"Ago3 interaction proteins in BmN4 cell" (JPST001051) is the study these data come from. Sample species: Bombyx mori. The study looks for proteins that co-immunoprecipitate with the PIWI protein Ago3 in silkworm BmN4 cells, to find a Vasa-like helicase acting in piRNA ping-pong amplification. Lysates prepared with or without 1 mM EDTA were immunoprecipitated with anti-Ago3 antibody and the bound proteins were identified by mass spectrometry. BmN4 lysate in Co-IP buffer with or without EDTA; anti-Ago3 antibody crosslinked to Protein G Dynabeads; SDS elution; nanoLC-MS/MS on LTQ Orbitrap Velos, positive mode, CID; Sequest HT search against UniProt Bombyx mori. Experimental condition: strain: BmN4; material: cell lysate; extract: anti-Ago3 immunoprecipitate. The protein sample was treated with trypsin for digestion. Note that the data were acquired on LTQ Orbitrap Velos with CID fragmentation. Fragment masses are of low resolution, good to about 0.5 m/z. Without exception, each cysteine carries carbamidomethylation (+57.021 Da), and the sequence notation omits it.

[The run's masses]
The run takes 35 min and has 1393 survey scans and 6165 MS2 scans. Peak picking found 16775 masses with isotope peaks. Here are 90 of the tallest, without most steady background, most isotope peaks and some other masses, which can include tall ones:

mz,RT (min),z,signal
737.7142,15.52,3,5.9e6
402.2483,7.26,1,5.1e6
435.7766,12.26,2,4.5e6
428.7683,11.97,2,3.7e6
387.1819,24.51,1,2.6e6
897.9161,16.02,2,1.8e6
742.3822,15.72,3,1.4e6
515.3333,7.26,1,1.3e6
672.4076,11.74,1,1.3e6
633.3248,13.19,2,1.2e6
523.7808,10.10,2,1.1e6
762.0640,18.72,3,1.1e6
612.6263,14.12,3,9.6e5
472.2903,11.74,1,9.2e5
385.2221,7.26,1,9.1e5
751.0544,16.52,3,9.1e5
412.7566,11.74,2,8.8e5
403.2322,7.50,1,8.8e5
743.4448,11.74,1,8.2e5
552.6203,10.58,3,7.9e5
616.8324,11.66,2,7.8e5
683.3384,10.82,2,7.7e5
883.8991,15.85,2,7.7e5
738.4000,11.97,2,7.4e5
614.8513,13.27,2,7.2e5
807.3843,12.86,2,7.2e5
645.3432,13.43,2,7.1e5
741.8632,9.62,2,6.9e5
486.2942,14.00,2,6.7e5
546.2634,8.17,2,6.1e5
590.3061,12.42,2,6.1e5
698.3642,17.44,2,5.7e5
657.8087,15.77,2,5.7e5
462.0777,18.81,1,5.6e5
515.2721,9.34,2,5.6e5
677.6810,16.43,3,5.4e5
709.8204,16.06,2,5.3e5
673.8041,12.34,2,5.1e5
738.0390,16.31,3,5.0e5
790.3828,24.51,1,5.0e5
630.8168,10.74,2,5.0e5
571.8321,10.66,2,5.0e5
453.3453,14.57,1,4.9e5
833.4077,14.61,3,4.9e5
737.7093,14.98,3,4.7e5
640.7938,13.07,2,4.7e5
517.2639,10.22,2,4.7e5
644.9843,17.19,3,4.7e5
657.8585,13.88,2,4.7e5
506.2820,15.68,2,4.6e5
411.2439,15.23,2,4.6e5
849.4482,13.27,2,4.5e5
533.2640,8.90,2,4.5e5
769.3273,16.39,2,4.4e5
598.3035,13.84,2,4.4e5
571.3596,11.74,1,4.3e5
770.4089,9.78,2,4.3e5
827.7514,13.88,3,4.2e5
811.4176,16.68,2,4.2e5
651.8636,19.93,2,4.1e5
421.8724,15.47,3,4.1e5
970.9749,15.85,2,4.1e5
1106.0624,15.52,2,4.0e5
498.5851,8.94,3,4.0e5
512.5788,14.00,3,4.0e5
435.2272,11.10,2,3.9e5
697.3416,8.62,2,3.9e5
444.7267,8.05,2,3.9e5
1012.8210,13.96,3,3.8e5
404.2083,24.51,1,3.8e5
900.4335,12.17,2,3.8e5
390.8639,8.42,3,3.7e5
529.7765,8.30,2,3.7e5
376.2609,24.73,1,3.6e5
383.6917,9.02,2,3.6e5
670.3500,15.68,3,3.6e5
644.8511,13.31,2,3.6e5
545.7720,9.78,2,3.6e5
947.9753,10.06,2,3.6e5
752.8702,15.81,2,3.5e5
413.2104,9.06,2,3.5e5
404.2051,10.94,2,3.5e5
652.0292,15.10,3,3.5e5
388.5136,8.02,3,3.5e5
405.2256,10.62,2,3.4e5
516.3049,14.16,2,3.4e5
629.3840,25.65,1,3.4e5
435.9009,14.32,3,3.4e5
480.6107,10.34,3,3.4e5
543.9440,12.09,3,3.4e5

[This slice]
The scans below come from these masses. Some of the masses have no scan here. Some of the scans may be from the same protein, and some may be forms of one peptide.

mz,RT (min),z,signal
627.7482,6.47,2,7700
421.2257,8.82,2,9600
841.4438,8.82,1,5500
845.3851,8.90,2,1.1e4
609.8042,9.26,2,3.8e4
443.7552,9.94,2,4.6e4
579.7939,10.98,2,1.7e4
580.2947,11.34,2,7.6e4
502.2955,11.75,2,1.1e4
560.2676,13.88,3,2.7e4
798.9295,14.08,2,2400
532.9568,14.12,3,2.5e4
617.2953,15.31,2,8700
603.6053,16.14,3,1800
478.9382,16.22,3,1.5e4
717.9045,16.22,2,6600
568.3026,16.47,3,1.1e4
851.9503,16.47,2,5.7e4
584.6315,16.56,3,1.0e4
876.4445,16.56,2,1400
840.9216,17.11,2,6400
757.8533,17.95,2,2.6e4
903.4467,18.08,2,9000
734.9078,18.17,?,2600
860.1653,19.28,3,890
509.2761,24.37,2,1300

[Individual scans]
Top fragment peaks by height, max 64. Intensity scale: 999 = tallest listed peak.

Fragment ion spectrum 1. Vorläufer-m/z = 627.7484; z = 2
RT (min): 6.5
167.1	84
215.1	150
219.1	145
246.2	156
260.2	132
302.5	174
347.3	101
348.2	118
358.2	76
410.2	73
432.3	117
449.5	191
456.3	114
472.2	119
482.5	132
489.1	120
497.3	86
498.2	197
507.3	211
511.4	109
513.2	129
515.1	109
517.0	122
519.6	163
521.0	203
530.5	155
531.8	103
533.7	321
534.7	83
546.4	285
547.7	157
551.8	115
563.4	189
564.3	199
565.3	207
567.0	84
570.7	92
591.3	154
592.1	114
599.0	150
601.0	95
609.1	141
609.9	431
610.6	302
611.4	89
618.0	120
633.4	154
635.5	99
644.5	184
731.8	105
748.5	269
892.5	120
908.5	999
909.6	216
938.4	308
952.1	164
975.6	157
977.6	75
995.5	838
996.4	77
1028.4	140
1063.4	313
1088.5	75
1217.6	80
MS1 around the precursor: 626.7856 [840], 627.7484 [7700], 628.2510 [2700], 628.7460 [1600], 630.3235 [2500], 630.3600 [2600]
Peaks accounted for:
y2: 246.2
b3: 260.2
b4: 347.3
y4: 432.3
b5: 507.3
y6: 633.4
y7: 748.5
y8: 908.5
y8 13C: 909.6
b9: 938.4
y9-H2O: 977.6
y9: 995.5
y9 13C: 996.4
b11-NH3: 1063.4
Shortlist: {"GAMSCDNSDAAR": "99%"}

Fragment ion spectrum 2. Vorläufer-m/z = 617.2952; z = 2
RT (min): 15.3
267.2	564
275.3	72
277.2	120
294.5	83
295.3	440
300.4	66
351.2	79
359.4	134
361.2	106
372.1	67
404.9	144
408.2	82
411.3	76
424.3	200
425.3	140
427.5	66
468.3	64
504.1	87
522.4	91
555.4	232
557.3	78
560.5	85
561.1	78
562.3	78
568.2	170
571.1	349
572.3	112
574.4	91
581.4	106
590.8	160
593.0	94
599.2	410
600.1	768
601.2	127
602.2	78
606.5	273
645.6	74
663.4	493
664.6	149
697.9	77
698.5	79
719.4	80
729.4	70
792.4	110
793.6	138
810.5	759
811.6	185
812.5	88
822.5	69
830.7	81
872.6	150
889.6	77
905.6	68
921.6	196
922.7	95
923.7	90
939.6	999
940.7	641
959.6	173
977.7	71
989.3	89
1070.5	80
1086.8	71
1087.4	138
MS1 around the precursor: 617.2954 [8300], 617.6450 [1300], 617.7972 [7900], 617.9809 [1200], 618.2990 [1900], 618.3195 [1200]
Peaks accounted for:
a2: 267.2
y2: 275.3
b2-H2O: 277.2
b2: 295.3
b3: 424.3
b4: 571.1
b4 13C: 572.3
y5: 606.5
y6-H2O: 645.6
y6: 663.4
b6: 729.4
y7-H2O: 792.4
y7: 810.5
y7 13C: 811.6
b7: 830.7
y8-H2O: 921.6
y8-H2O 13C: 922.7
y8: 939.6
y8 13C: 940.7
b8: 959.6
b9-NH3: 1070.5
y9: 1086.8
b9: 1087.4
Shortlist: {"FFEFGTTEQK": "99%"}

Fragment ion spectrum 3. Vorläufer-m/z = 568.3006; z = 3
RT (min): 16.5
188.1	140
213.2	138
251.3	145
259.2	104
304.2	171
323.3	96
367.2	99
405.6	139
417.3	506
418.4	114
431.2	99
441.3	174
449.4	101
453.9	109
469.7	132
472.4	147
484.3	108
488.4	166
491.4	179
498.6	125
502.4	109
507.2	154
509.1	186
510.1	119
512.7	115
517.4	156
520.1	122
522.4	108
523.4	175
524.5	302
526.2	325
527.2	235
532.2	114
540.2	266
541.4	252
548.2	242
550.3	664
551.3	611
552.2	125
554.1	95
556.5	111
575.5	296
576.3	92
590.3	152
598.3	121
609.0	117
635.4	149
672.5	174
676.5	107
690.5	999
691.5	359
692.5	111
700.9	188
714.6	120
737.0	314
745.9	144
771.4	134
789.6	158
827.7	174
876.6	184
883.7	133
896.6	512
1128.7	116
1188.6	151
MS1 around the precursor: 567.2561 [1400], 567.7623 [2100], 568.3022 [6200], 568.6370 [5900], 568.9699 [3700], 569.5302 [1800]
Peaks accounted for:
b2: 213.2
y2: 304.2
y3: 417.3
y3 13C: 418.4
b4: 441.3
y4: 488.4
b10-H2O 2+: 498.6
y5: 575.5
y5 13C: 576.3
y6: 690.5
y6 13C: 691.5
b7: 714.6
y14-H2O 2+: 737.0
y14 2+: 745.9
y7: 789.6
y8: 876.6
b9-H2O: 896.6
b11: 1128.7
Shortlist: {"VLLDADSLSVDSAIER": "99%"}

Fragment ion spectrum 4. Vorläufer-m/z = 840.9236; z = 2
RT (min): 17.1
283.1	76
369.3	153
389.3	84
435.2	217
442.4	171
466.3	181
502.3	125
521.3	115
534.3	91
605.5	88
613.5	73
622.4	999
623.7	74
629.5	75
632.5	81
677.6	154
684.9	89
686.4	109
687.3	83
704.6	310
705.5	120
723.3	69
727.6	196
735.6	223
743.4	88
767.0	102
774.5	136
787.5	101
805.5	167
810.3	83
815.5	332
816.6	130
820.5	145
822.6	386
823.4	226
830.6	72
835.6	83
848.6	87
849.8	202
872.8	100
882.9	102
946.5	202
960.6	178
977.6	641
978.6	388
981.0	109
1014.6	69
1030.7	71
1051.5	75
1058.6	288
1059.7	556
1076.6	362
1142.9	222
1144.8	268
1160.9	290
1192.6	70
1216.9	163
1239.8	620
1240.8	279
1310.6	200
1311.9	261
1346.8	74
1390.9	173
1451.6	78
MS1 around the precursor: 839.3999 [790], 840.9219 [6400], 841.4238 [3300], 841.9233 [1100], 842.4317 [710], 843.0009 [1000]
Peaks accounted for:
y4-NH3: 389.3
b5: 442.4
y5: 521.3
b6: 605.5
y6: 622.4
b7-H2O: 686.4
b7: 704.6
b7 13C: 705.5
y7: 735.6
b8-H2O: 815.5
b8-H2O 13C: 816.6
y8-H2O: 830.6
y8: 848.6
b9: 946.5
y9-NH3: 960.6
y9: 977.6
y9 13C: 978.6
y10-H2O: 1058.6
b10: 1059.7
y10: 1076.6
b11-H2O: 1142.9
b11: 1160.9
y11: 1239.8
y11 13C: 1240.8
y12: 1310.6
b13: 1390.9
Shortlist: {"VGDVAYVELLTDDSGK": "99%"}

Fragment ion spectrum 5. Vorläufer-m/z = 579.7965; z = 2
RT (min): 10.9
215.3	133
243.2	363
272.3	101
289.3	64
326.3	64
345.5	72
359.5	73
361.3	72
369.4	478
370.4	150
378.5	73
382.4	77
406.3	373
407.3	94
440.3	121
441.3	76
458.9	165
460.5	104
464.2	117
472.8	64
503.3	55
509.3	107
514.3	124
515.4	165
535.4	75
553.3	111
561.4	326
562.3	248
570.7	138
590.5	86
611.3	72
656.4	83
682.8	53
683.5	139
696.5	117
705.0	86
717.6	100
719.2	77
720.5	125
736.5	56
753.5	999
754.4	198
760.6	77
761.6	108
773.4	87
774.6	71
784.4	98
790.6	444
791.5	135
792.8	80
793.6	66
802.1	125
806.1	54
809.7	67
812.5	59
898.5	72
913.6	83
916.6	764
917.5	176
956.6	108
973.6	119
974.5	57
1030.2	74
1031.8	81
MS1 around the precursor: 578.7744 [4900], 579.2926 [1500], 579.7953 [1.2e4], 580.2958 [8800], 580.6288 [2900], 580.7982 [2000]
Peaks accounted for:
a2: 215.3
b2: 243.2
y2: 272.3
y3: 369.4
y3 13C: 370.4
b3: 406.3
b3 13C: 407.3
y4: 440.3
y8 2+: 458.9
b4: 503.3
y6: 656.4
y7-NH3: 736.5
y7: 753.5
y7 13C: 754.4
b7: 790.6
b7 13C: 791.5
y8-H2O: 898.5
y8: 916.6
y8 13C: 917.5
a9: 956.6
Shortlist: {"LEYPTDAPPR": "99%"}

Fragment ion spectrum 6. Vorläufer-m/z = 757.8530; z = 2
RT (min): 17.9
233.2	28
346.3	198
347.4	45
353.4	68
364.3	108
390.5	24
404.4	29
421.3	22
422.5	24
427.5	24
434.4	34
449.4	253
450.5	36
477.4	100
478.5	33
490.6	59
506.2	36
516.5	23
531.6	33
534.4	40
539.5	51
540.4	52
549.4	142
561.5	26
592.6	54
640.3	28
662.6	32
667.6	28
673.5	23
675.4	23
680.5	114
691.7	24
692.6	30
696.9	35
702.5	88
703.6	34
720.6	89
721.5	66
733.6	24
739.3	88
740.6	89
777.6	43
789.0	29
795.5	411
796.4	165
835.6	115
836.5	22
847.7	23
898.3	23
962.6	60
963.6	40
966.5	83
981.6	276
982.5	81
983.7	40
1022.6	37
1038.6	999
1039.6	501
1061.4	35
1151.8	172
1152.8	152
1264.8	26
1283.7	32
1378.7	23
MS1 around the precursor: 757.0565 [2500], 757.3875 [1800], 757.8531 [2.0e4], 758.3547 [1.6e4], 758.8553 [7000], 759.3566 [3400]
Peaks accounted for:
b2-H2O: 233.2
b3-H2O: 346.3
b3: 364.3
y4: 434.4
a4: 449.4
b4: 477.4
b4 13C: 478.5
b5-H2O: 516.5
b5: 534.4
y5: 549.4
y6: 680.5
a6: 692.6
b6-H2O: 702.5
b6-H2O 13C: 703.6
b6: 720.6
y7-H2O: 777.6
y7: 795.5
y7 13C: 796.4
b7: 835.6
b7 13C: 836.5
b8: 966.5
y8: 981.6
y8 13C: 982.5
y9: 1038.6
y9 13C: 1039.6
y10: 1151.8
y10 13C: 1152.8
y11: 1264.8
b11: 1283.7
Shortlist: {"YSLIGWDMDTTGR": "99%"}

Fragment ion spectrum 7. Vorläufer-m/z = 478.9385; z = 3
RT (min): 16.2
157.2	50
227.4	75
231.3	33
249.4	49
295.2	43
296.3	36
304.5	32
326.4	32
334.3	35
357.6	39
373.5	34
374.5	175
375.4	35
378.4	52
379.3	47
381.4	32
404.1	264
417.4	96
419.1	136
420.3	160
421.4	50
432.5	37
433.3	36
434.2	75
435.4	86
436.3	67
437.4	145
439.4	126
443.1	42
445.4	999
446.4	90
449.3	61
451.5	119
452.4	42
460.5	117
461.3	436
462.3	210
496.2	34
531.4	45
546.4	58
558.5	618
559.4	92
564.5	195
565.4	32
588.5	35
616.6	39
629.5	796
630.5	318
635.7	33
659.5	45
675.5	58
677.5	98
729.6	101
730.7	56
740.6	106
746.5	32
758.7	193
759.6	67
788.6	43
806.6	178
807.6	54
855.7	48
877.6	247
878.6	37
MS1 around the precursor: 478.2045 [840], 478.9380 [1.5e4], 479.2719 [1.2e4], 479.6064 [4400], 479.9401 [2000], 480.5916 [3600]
Peaks accounted for:
b3: 334.3
y3: 374.5
y3 13C: 375.4
b7 2+: 404.1
b4-H2O: 417.4
b4: 435.4
b8 2+: 439.4
y4: 445.4
y4 13C: 446.4
b10 2+: 531.4
b5-H2O: 546.4
y5: 558.5
y5 13C: 559.4
b5: 564.5
b5 13C: 565.4
b11 2+: 588.5
y6: 629.5
y6 13C: 630.5
b6-H2O: 659.5
b6: 677.5
y7-H2O: 740.6
y7: 758.7
y7 13C: 759.6
b7: 806.6
b7 13C: 807.6
b8: 877.6
b8 13C: 878.6
Shortlist: {"PVHTELEALANLK": "99%"}

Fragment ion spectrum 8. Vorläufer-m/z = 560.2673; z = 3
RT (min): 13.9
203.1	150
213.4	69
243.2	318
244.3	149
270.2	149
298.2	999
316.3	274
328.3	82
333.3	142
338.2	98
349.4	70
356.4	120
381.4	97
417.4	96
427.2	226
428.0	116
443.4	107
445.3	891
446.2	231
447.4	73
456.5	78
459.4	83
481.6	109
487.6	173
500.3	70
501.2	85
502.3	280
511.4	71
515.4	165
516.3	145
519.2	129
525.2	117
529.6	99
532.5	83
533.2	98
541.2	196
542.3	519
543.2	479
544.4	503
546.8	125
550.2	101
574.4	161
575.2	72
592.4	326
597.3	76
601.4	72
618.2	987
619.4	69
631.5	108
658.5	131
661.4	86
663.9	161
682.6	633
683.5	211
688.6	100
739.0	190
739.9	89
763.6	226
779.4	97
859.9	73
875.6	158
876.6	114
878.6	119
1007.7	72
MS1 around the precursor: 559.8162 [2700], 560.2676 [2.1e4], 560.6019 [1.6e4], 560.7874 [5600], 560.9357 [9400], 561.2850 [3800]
Peaks accounted for:
b2: 203.1
b3-H2O: 298.2
b3: 316.3
b4: 445.3
b4 13C: 446.2
y9 2+: 487.6
y11 2+: 544.4
b5-H2O: 574.4
b5-H2O 13C: 575.2
b5: 592.4
y12 2+: 618.2
y13 2+: 682.6
y14 2+: 739.0
Shortlist: {"DSLEFGGGGALHEYAR": "99%"}

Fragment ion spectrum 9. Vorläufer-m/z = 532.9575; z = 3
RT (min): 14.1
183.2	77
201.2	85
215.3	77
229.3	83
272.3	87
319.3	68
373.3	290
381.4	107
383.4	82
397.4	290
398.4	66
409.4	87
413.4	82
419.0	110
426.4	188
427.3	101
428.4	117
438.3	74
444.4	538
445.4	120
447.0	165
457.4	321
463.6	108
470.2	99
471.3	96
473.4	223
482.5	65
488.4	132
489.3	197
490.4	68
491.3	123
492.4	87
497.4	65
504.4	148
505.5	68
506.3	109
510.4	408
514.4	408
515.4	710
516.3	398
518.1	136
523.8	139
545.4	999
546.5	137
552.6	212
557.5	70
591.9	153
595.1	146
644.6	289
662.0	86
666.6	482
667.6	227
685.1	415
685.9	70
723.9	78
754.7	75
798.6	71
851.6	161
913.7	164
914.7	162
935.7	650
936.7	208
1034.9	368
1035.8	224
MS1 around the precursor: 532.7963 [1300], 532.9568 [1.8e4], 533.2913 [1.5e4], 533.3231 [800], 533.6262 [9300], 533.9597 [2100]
Peaks accounted for:
b2: 229.3
y2: 272.3
y3: 373.3
b3-H2O: 397.4
b3-H2O 13C: 398.4
y4-H2O: 426.4
y4: 444.4
y4 13C: 445.4
y9 2+: 457.4
b4-H2O: 510.4
b9-H2O 2+: 518.1
y5: 545.4
y5 13C: 546.5
y11 2+: 591.9
y6: 644.6
b5-H2O: 666.6
b5-H2O 13C: 667.6
y12 2+: 685.1
y8-H2O: 798.6
y9: 913.7
Shortlist: {"EVWLRPGDVTATPR": "99%"}

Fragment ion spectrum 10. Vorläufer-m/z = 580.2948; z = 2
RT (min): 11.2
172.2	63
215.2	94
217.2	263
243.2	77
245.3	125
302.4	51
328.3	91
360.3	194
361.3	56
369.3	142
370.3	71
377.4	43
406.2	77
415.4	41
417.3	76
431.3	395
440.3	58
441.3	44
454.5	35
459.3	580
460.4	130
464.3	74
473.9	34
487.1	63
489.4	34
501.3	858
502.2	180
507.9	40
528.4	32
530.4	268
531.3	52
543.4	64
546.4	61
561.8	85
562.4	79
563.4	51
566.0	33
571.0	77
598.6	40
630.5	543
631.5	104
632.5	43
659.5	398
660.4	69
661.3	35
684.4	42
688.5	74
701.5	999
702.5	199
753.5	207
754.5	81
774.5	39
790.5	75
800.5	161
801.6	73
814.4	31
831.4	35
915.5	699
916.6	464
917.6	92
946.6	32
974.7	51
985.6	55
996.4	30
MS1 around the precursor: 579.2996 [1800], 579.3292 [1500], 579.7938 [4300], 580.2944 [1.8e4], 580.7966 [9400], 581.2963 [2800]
Peaks accounted for:
a2: 217.2
b2: 245.3
b3: 360.3
b3 13C: 361.3
a4: 431.3
b4: 459.3
b4 13C: 460.4
y4: 501.3
y4 13C: 502.2
b5: 530.4
b5 13C: 531.3
y5: 630.5
y5 13C: 631.5
b6: 659.5
b6 13C: 660.4
y6-NH3: 684.4
y6: 701.5
y6 13C: 702.5
y7: 800.5
y7 13C: 801.6
y8: 915.5
y8 13C: 916.6
b9: 985.6
Shortlist: {"MIDVAEPTQR": "99%"}

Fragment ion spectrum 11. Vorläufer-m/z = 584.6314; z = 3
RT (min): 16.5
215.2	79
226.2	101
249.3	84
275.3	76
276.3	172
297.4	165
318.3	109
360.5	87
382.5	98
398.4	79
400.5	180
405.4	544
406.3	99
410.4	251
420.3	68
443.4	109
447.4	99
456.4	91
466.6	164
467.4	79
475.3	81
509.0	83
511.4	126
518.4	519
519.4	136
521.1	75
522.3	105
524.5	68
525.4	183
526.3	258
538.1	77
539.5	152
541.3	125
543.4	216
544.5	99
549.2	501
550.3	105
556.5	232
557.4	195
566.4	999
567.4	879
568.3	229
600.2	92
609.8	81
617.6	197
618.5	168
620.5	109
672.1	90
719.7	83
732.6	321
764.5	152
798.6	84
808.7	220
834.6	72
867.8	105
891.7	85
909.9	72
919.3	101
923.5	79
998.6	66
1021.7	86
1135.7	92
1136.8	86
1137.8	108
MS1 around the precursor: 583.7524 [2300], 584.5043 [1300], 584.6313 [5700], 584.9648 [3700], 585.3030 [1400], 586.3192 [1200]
Peaks accounted for:
b3: 226.2
y2: 276.3
b4: 297.4
y3: 405.4
y3 13C: 406.3
b5: 410.4
y4: 518.4
y4 13C: 519.4
y11 2+: 672.1
y12-H2O 2+: 719.7
y6: 732.6
b11: 1135.7
Shortlist: {"GPAALADHWTDVIETR": "90%"}

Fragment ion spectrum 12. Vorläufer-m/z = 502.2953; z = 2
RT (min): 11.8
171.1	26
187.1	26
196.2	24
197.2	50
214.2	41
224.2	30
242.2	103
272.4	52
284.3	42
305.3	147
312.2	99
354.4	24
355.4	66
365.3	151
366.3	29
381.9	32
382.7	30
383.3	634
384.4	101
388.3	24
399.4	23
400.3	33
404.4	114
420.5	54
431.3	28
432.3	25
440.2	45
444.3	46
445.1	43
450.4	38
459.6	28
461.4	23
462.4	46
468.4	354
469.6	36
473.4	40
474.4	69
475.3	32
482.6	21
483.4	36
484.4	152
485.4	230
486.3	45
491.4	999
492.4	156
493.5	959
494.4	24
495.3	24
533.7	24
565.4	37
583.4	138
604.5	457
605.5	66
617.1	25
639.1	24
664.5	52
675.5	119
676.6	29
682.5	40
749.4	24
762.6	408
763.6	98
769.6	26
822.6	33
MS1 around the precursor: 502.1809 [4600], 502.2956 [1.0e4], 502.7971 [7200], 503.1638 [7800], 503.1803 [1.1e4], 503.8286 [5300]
Peaks accounted for:
a2: 214.2
b2-H2O: 224.2
b2: 242.2
y3: 305.3
b3-NH3: 312.2
b4-NH3: 383.3
b4-NH3 13C: 384.4
b4: 400.3
y4: 404.4
y5-H2O: 473.4
y5-NH3: 474.4
a5: 485.4
y5: 491.4
y5 13C: 492.4
precursor-H2O 2+: 493.5
b5-H2O: 495.3
b6-NH3: 583.4
y6: 604.5
y6 13C: 605.5
y7: 675.5
y7 13C: 676.6
b7-NH3: 682.5
y8: 762.6
y8 13C: 763.6
Shortlist: {"QLSALSVSAK": "99%"}

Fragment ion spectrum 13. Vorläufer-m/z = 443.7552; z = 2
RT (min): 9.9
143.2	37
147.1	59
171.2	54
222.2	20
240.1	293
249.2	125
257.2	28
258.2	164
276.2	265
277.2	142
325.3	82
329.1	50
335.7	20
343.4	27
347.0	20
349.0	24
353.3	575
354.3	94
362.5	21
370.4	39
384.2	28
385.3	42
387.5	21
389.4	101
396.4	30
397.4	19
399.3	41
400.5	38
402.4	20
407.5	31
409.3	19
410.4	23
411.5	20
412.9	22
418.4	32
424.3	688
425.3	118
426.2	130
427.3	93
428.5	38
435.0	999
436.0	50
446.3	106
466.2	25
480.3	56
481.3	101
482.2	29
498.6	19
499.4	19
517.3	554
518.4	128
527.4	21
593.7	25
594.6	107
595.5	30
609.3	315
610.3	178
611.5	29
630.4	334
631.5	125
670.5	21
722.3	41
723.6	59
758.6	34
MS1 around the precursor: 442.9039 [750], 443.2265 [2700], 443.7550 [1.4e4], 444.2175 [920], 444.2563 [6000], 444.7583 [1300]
Peaks accounted for:
y1: 147.1
b2-NH3: 240.1
b2: 257.2
y2-H2O: 258.2
y2: 276.2
b3-NH3: 353.3
b3-NH3 13C: 354.3
b3: 370.4
y3: 389.4
b4-NH3: 424.3
b4-NH3 13C: 425.3
precursor-H2O 2+: 435.0
y4: 446.3
b5-H2O: 480.3
b5-NH3: 481.3
b5-NH3 13C: 482.2
y5: 517.3
y5 13C: 518.4
y6: 630.4
y6 13C: 631.5
y7: 758.6
Shortlist: {"QQLAGLEK": "99%"}

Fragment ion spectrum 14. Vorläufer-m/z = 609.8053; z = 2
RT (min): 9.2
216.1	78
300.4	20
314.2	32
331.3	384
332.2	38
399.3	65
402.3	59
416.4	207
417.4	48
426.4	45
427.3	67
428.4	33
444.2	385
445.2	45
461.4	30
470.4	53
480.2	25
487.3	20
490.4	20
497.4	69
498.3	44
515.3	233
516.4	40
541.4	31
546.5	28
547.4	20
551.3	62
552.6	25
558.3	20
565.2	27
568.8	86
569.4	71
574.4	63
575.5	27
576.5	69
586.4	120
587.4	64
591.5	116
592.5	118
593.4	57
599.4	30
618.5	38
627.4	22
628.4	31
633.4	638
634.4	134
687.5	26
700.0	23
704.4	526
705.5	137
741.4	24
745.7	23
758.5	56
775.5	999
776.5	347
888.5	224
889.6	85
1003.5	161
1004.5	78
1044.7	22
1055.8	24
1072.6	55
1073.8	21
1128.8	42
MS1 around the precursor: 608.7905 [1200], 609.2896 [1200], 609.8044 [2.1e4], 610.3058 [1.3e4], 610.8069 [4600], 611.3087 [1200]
Peaks accounted for:
b2: 216.1
b3-NH3: 314.2
b3: 331.3
a4: 416.4
b4-NH3: 427.3
b4: 444.2
b4 13C: 445.2
y4: 461.4
a5: 487.3
b5-H2O: 497.4
b5: 515.3
b5 13C: 516.4
y5: 576.5
b6: 586.4
y6: 633.4
y6 13C: 634.4
y7: 704.4
y7 13C: 705.5
b8-NH3: 741.4
y8: 775.5
y8 13C: 776.5
y9: 888.5
y9 13C: 889.6
y10: 1003.5
y10 13C: 1004.5
b11: 1072.6
Shortlist: {"TNDIAAGDNSLK": "98%"}

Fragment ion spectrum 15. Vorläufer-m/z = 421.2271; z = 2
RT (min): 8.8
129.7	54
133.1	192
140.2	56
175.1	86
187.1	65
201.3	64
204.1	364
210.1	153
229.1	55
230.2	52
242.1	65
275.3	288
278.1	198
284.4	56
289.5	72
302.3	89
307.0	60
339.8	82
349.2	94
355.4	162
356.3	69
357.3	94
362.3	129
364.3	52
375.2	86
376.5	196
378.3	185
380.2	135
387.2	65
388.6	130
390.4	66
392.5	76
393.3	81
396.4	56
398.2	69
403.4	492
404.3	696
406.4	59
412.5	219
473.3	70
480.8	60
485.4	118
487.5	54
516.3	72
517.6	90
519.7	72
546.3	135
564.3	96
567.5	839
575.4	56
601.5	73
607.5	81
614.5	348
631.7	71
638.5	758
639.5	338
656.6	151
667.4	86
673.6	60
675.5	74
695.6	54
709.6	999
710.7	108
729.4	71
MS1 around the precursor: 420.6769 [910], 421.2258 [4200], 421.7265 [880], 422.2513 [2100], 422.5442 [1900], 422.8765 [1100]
Peaks accounted for:
y1: 133.1
y2-NH3: 187.1
y2: 204.1
b2-H2O: 210.1
y3: 275.3
b3: 357.3
y4: 388.6
precursor-H2O 2+: 412.5
y5: 485.4
b5: 567.5
y6: 614.5
b6: 638.5
b6 13C: 639.5
b7: 709.6
b7 13C: 710.7
Shortlist: {"VQEPIAAN": "99%"}

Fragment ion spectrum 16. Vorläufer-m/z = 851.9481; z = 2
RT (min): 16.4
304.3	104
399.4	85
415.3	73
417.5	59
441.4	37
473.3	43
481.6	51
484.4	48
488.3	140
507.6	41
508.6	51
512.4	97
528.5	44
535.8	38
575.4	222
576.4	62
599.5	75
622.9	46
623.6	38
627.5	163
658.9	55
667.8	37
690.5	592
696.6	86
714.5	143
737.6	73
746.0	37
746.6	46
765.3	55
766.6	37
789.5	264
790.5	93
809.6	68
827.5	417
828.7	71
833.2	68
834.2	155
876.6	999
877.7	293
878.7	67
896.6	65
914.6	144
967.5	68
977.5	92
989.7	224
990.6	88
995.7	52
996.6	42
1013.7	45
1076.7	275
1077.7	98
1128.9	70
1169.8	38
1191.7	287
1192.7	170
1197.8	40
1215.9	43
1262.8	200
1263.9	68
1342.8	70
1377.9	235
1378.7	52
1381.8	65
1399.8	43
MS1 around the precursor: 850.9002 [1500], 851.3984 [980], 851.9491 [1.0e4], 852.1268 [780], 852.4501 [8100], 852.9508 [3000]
Same neutral mass as scan 3, at another charge and at about the same time. Shared peaks include scan 3's y2, y3, y4, y5, y6, y7, y8 and y14 2+.
Peaks accounted for:
y2: 304.3
y3-H2O: 399.4
y3: 417.5
b4: 441.4
a5: 484.4
y4: 488.3
b5: 512.4
y5: 575.4
y5 13C: 576.4
a6: 599.5
b6: 627.5
y6: 690.5
b7-H2O: 696.6
b7: 714.5
y14 2+: 746.0
y7: 789.5
y7 13C: 790.5
b8-H2O: 809.6
b8: 827.5
b8 13C: 828.7
y8: 876.6
y8 13C: 877.7
b9-H2O: 896.6
b9: 914.6
y9: 989.7
y9 13C: 990.6
b10-H2O: 995.7
b10-H2O 13C: 996.6
b10: 1013.7
y10: 1076.7
y10 13C: 1077.7
y11: 1191.7
y11 13C: 1192.7
b12-H2O: 1197.8
b12: 1215.9
y12: 1262.8
y12 13C: 1263.9
y13: 1377.9
y13 13C: 1378.7
b14-H2O: 1381.8
b14: 1399.8
Shortlist: {"VLLDADSLSVDSAIER": "99%"}

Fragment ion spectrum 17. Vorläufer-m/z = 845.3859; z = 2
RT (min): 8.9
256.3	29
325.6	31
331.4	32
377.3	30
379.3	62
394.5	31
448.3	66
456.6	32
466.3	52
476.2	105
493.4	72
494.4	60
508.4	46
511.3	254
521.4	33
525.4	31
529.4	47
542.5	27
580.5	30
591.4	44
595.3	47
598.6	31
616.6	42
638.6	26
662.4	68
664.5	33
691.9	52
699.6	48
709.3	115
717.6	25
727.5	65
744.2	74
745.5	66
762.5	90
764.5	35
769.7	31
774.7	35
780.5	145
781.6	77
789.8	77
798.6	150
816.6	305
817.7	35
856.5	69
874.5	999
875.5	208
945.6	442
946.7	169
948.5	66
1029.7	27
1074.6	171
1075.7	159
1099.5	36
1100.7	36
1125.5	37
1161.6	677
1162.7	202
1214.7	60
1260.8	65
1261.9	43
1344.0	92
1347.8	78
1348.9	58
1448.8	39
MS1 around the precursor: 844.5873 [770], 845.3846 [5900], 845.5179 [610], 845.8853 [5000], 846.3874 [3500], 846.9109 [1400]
Peaks accounted for:
y4: 476.2
b6-H2O: 511.3
b6: 529.4
y5: 591.4
b7: 616.6
y6: 662.4
b8-H2O: 727.5
b8: 745.5
b9-H2O: 798.6
b9: 816.6
b9 13C: 817.7
y8-H2O: 856.5
y8: 874.5
y8 13C: 875.5
y9: 945.6
y9 13C: 946.7
y10: 1074.6
b12: 1099.5
y11: 1161.6
y11 13C: 1162.7
b13: 1214.7
y12: 1260.8
y12 13C: 1261.9
b14: 1344.0
y13: 1347.8
y13 13C: 1348.9
y14: 1448.8
Shortlist: {"SGPTSVSEAPDADEATR": "99%"}

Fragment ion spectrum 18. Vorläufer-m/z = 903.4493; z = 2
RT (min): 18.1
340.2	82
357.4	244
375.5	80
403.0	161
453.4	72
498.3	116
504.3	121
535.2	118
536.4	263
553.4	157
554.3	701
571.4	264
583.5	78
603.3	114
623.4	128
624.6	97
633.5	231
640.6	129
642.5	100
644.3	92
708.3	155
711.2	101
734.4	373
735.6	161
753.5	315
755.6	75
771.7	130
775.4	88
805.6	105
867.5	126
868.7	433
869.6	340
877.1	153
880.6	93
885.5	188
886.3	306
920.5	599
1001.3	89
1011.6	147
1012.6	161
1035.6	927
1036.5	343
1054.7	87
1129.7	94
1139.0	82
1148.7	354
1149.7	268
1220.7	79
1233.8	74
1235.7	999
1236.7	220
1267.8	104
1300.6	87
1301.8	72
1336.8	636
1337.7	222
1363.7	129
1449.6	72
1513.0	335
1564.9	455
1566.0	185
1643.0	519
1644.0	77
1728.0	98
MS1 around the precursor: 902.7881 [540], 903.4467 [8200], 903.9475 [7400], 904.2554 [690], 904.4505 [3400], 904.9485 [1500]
Peaks accounted for:
b3-NH3: 340.2
b3 or y3-H2O: 357.4
y3: 375.5
b4-NH3: 453.4
y4: 504.3
b5-H2O: 553.4
b5-NH3: 554.3
b5: 571.4
y5: 633.5
b6-H2O: 640.6
y6: 734.4
y6 13C: 735.6
b7-H2O: 753.5
b7: 771.7
b8-H2O: 868.7
y7: 920.5
y8: 1035.6
y8 13C: 1036.5
b9-H2O: 1054.7
y9: 1148.7
y9 13C: 1149.7
y10: 1235.7
y10 13C: 1236.7
y11: 1336.8
y11 13C: 1337.7
b13-H2O: 1513.0
y13: 1564.9
y13 13C: 1566.0
b14-NH3: 1643.0
b14-NH3 13C: 1644.0
Shortlist: {"QLDLTSLDWTEEVEK": "99%"}

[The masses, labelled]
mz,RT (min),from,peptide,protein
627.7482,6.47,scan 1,GAMSCDNSDAAR,PIN domain-containing protein (A0A8R2QVH3)
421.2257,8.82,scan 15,VQEPIAAN,Exuperantia (Q2F6A0)
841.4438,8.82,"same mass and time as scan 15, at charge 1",VQEPIAAN,Exuperantia (Q2F6A0)
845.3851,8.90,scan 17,SGPTSVSEAPDADEATR,PIN domain-containing protein (A0A8R2QVH3)
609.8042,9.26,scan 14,TNDIAAGDNSLK,Exuperantia (Q2F6A0)
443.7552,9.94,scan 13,QQLAGLEK,Exuperantia (Q2F6A0)
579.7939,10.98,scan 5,LEYPTDAPPR,PIN domain-containing protein (A0A8R2QVH3)
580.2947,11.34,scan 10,MIDVAEPTQR,PUM-HD domain-containing protein (A0A8R2R5B7)
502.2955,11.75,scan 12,QLSALSVSAK,Exuperantia (Q2F6A0)
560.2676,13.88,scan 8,DSLEFGGGGALHEYAR,PUM-HD domain-containing protein (A0A8R2R5B7)
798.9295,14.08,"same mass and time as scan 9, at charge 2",EVWLRPGDVTATPR,PIN domain-containing protein (A0A8R2QVH3)
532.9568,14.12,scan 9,EVWLRPGDVTATPR,PIN domain-containing protein (A0A8R2QVH3)
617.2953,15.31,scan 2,FFEFGTTEQK,PUM-HD domain-containing protein (A0A8R2R5B7)
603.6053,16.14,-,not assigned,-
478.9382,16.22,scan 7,PVHTELEALANLK,Exuperantia (Q2F6A0)
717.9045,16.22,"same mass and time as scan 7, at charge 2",PVHTELEALANLK,Exuperantia (Q2F6A0)
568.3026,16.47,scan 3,VLLDADSLSVDSAIER,Exuperantia (Q2F6A0)
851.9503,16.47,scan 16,VLLDADSLSVDSAIER,Exuperantia (Q2F6A0)
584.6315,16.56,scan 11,GPAALADHWTDVIETR,PIN domain-containing protein (A0A8R2QVH3)
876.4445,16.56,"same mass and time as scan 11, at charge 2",GPAALADHWTDVIETR,PIN domain-containing protein (A0A8R2QVH3)
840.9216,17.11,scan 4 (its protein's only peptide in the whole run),VGDVAYVELLTDDSGK,RRM domain-containing protein (A0A8R2APH0) (rests on one peptide)
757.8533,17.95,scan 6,YSLIGWDMDTTGR,Exuperantia (Q2F6A0)
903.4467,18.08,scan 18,QLDLTSLDWTEEVEK,PIN domain-containing protein (A0A8R2QVH3)
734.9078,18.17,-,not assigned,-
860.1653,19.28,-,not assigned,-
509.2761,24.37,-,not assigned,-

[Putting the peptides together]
- Scans 1, 5, 9, 11, 17 and 18: 6 peptides of PIN domain-containing protein (A0A8R2QVH3). These scans cover residues 393-407, 753-764, 789-804, 1042-1055, 1318-1327 and 1357-1373 of its 1604 residues.
- Scans 2, 8 and 10: 3 peptides of PUM-HD domain-containing protein (A0A8R2R5B7). These scans cover residues 746-761, 923-932 and 1146-1155 of its 1204 residues.
- Scans 3, 6, 7, 12, 13, 14, 15 and 16: 7 peptides of Exuperantia (692812, Q2F6A0). These scans cover residues 36-48, 192-207, 249-261, 312-329 and 394-413 of its 413 residues.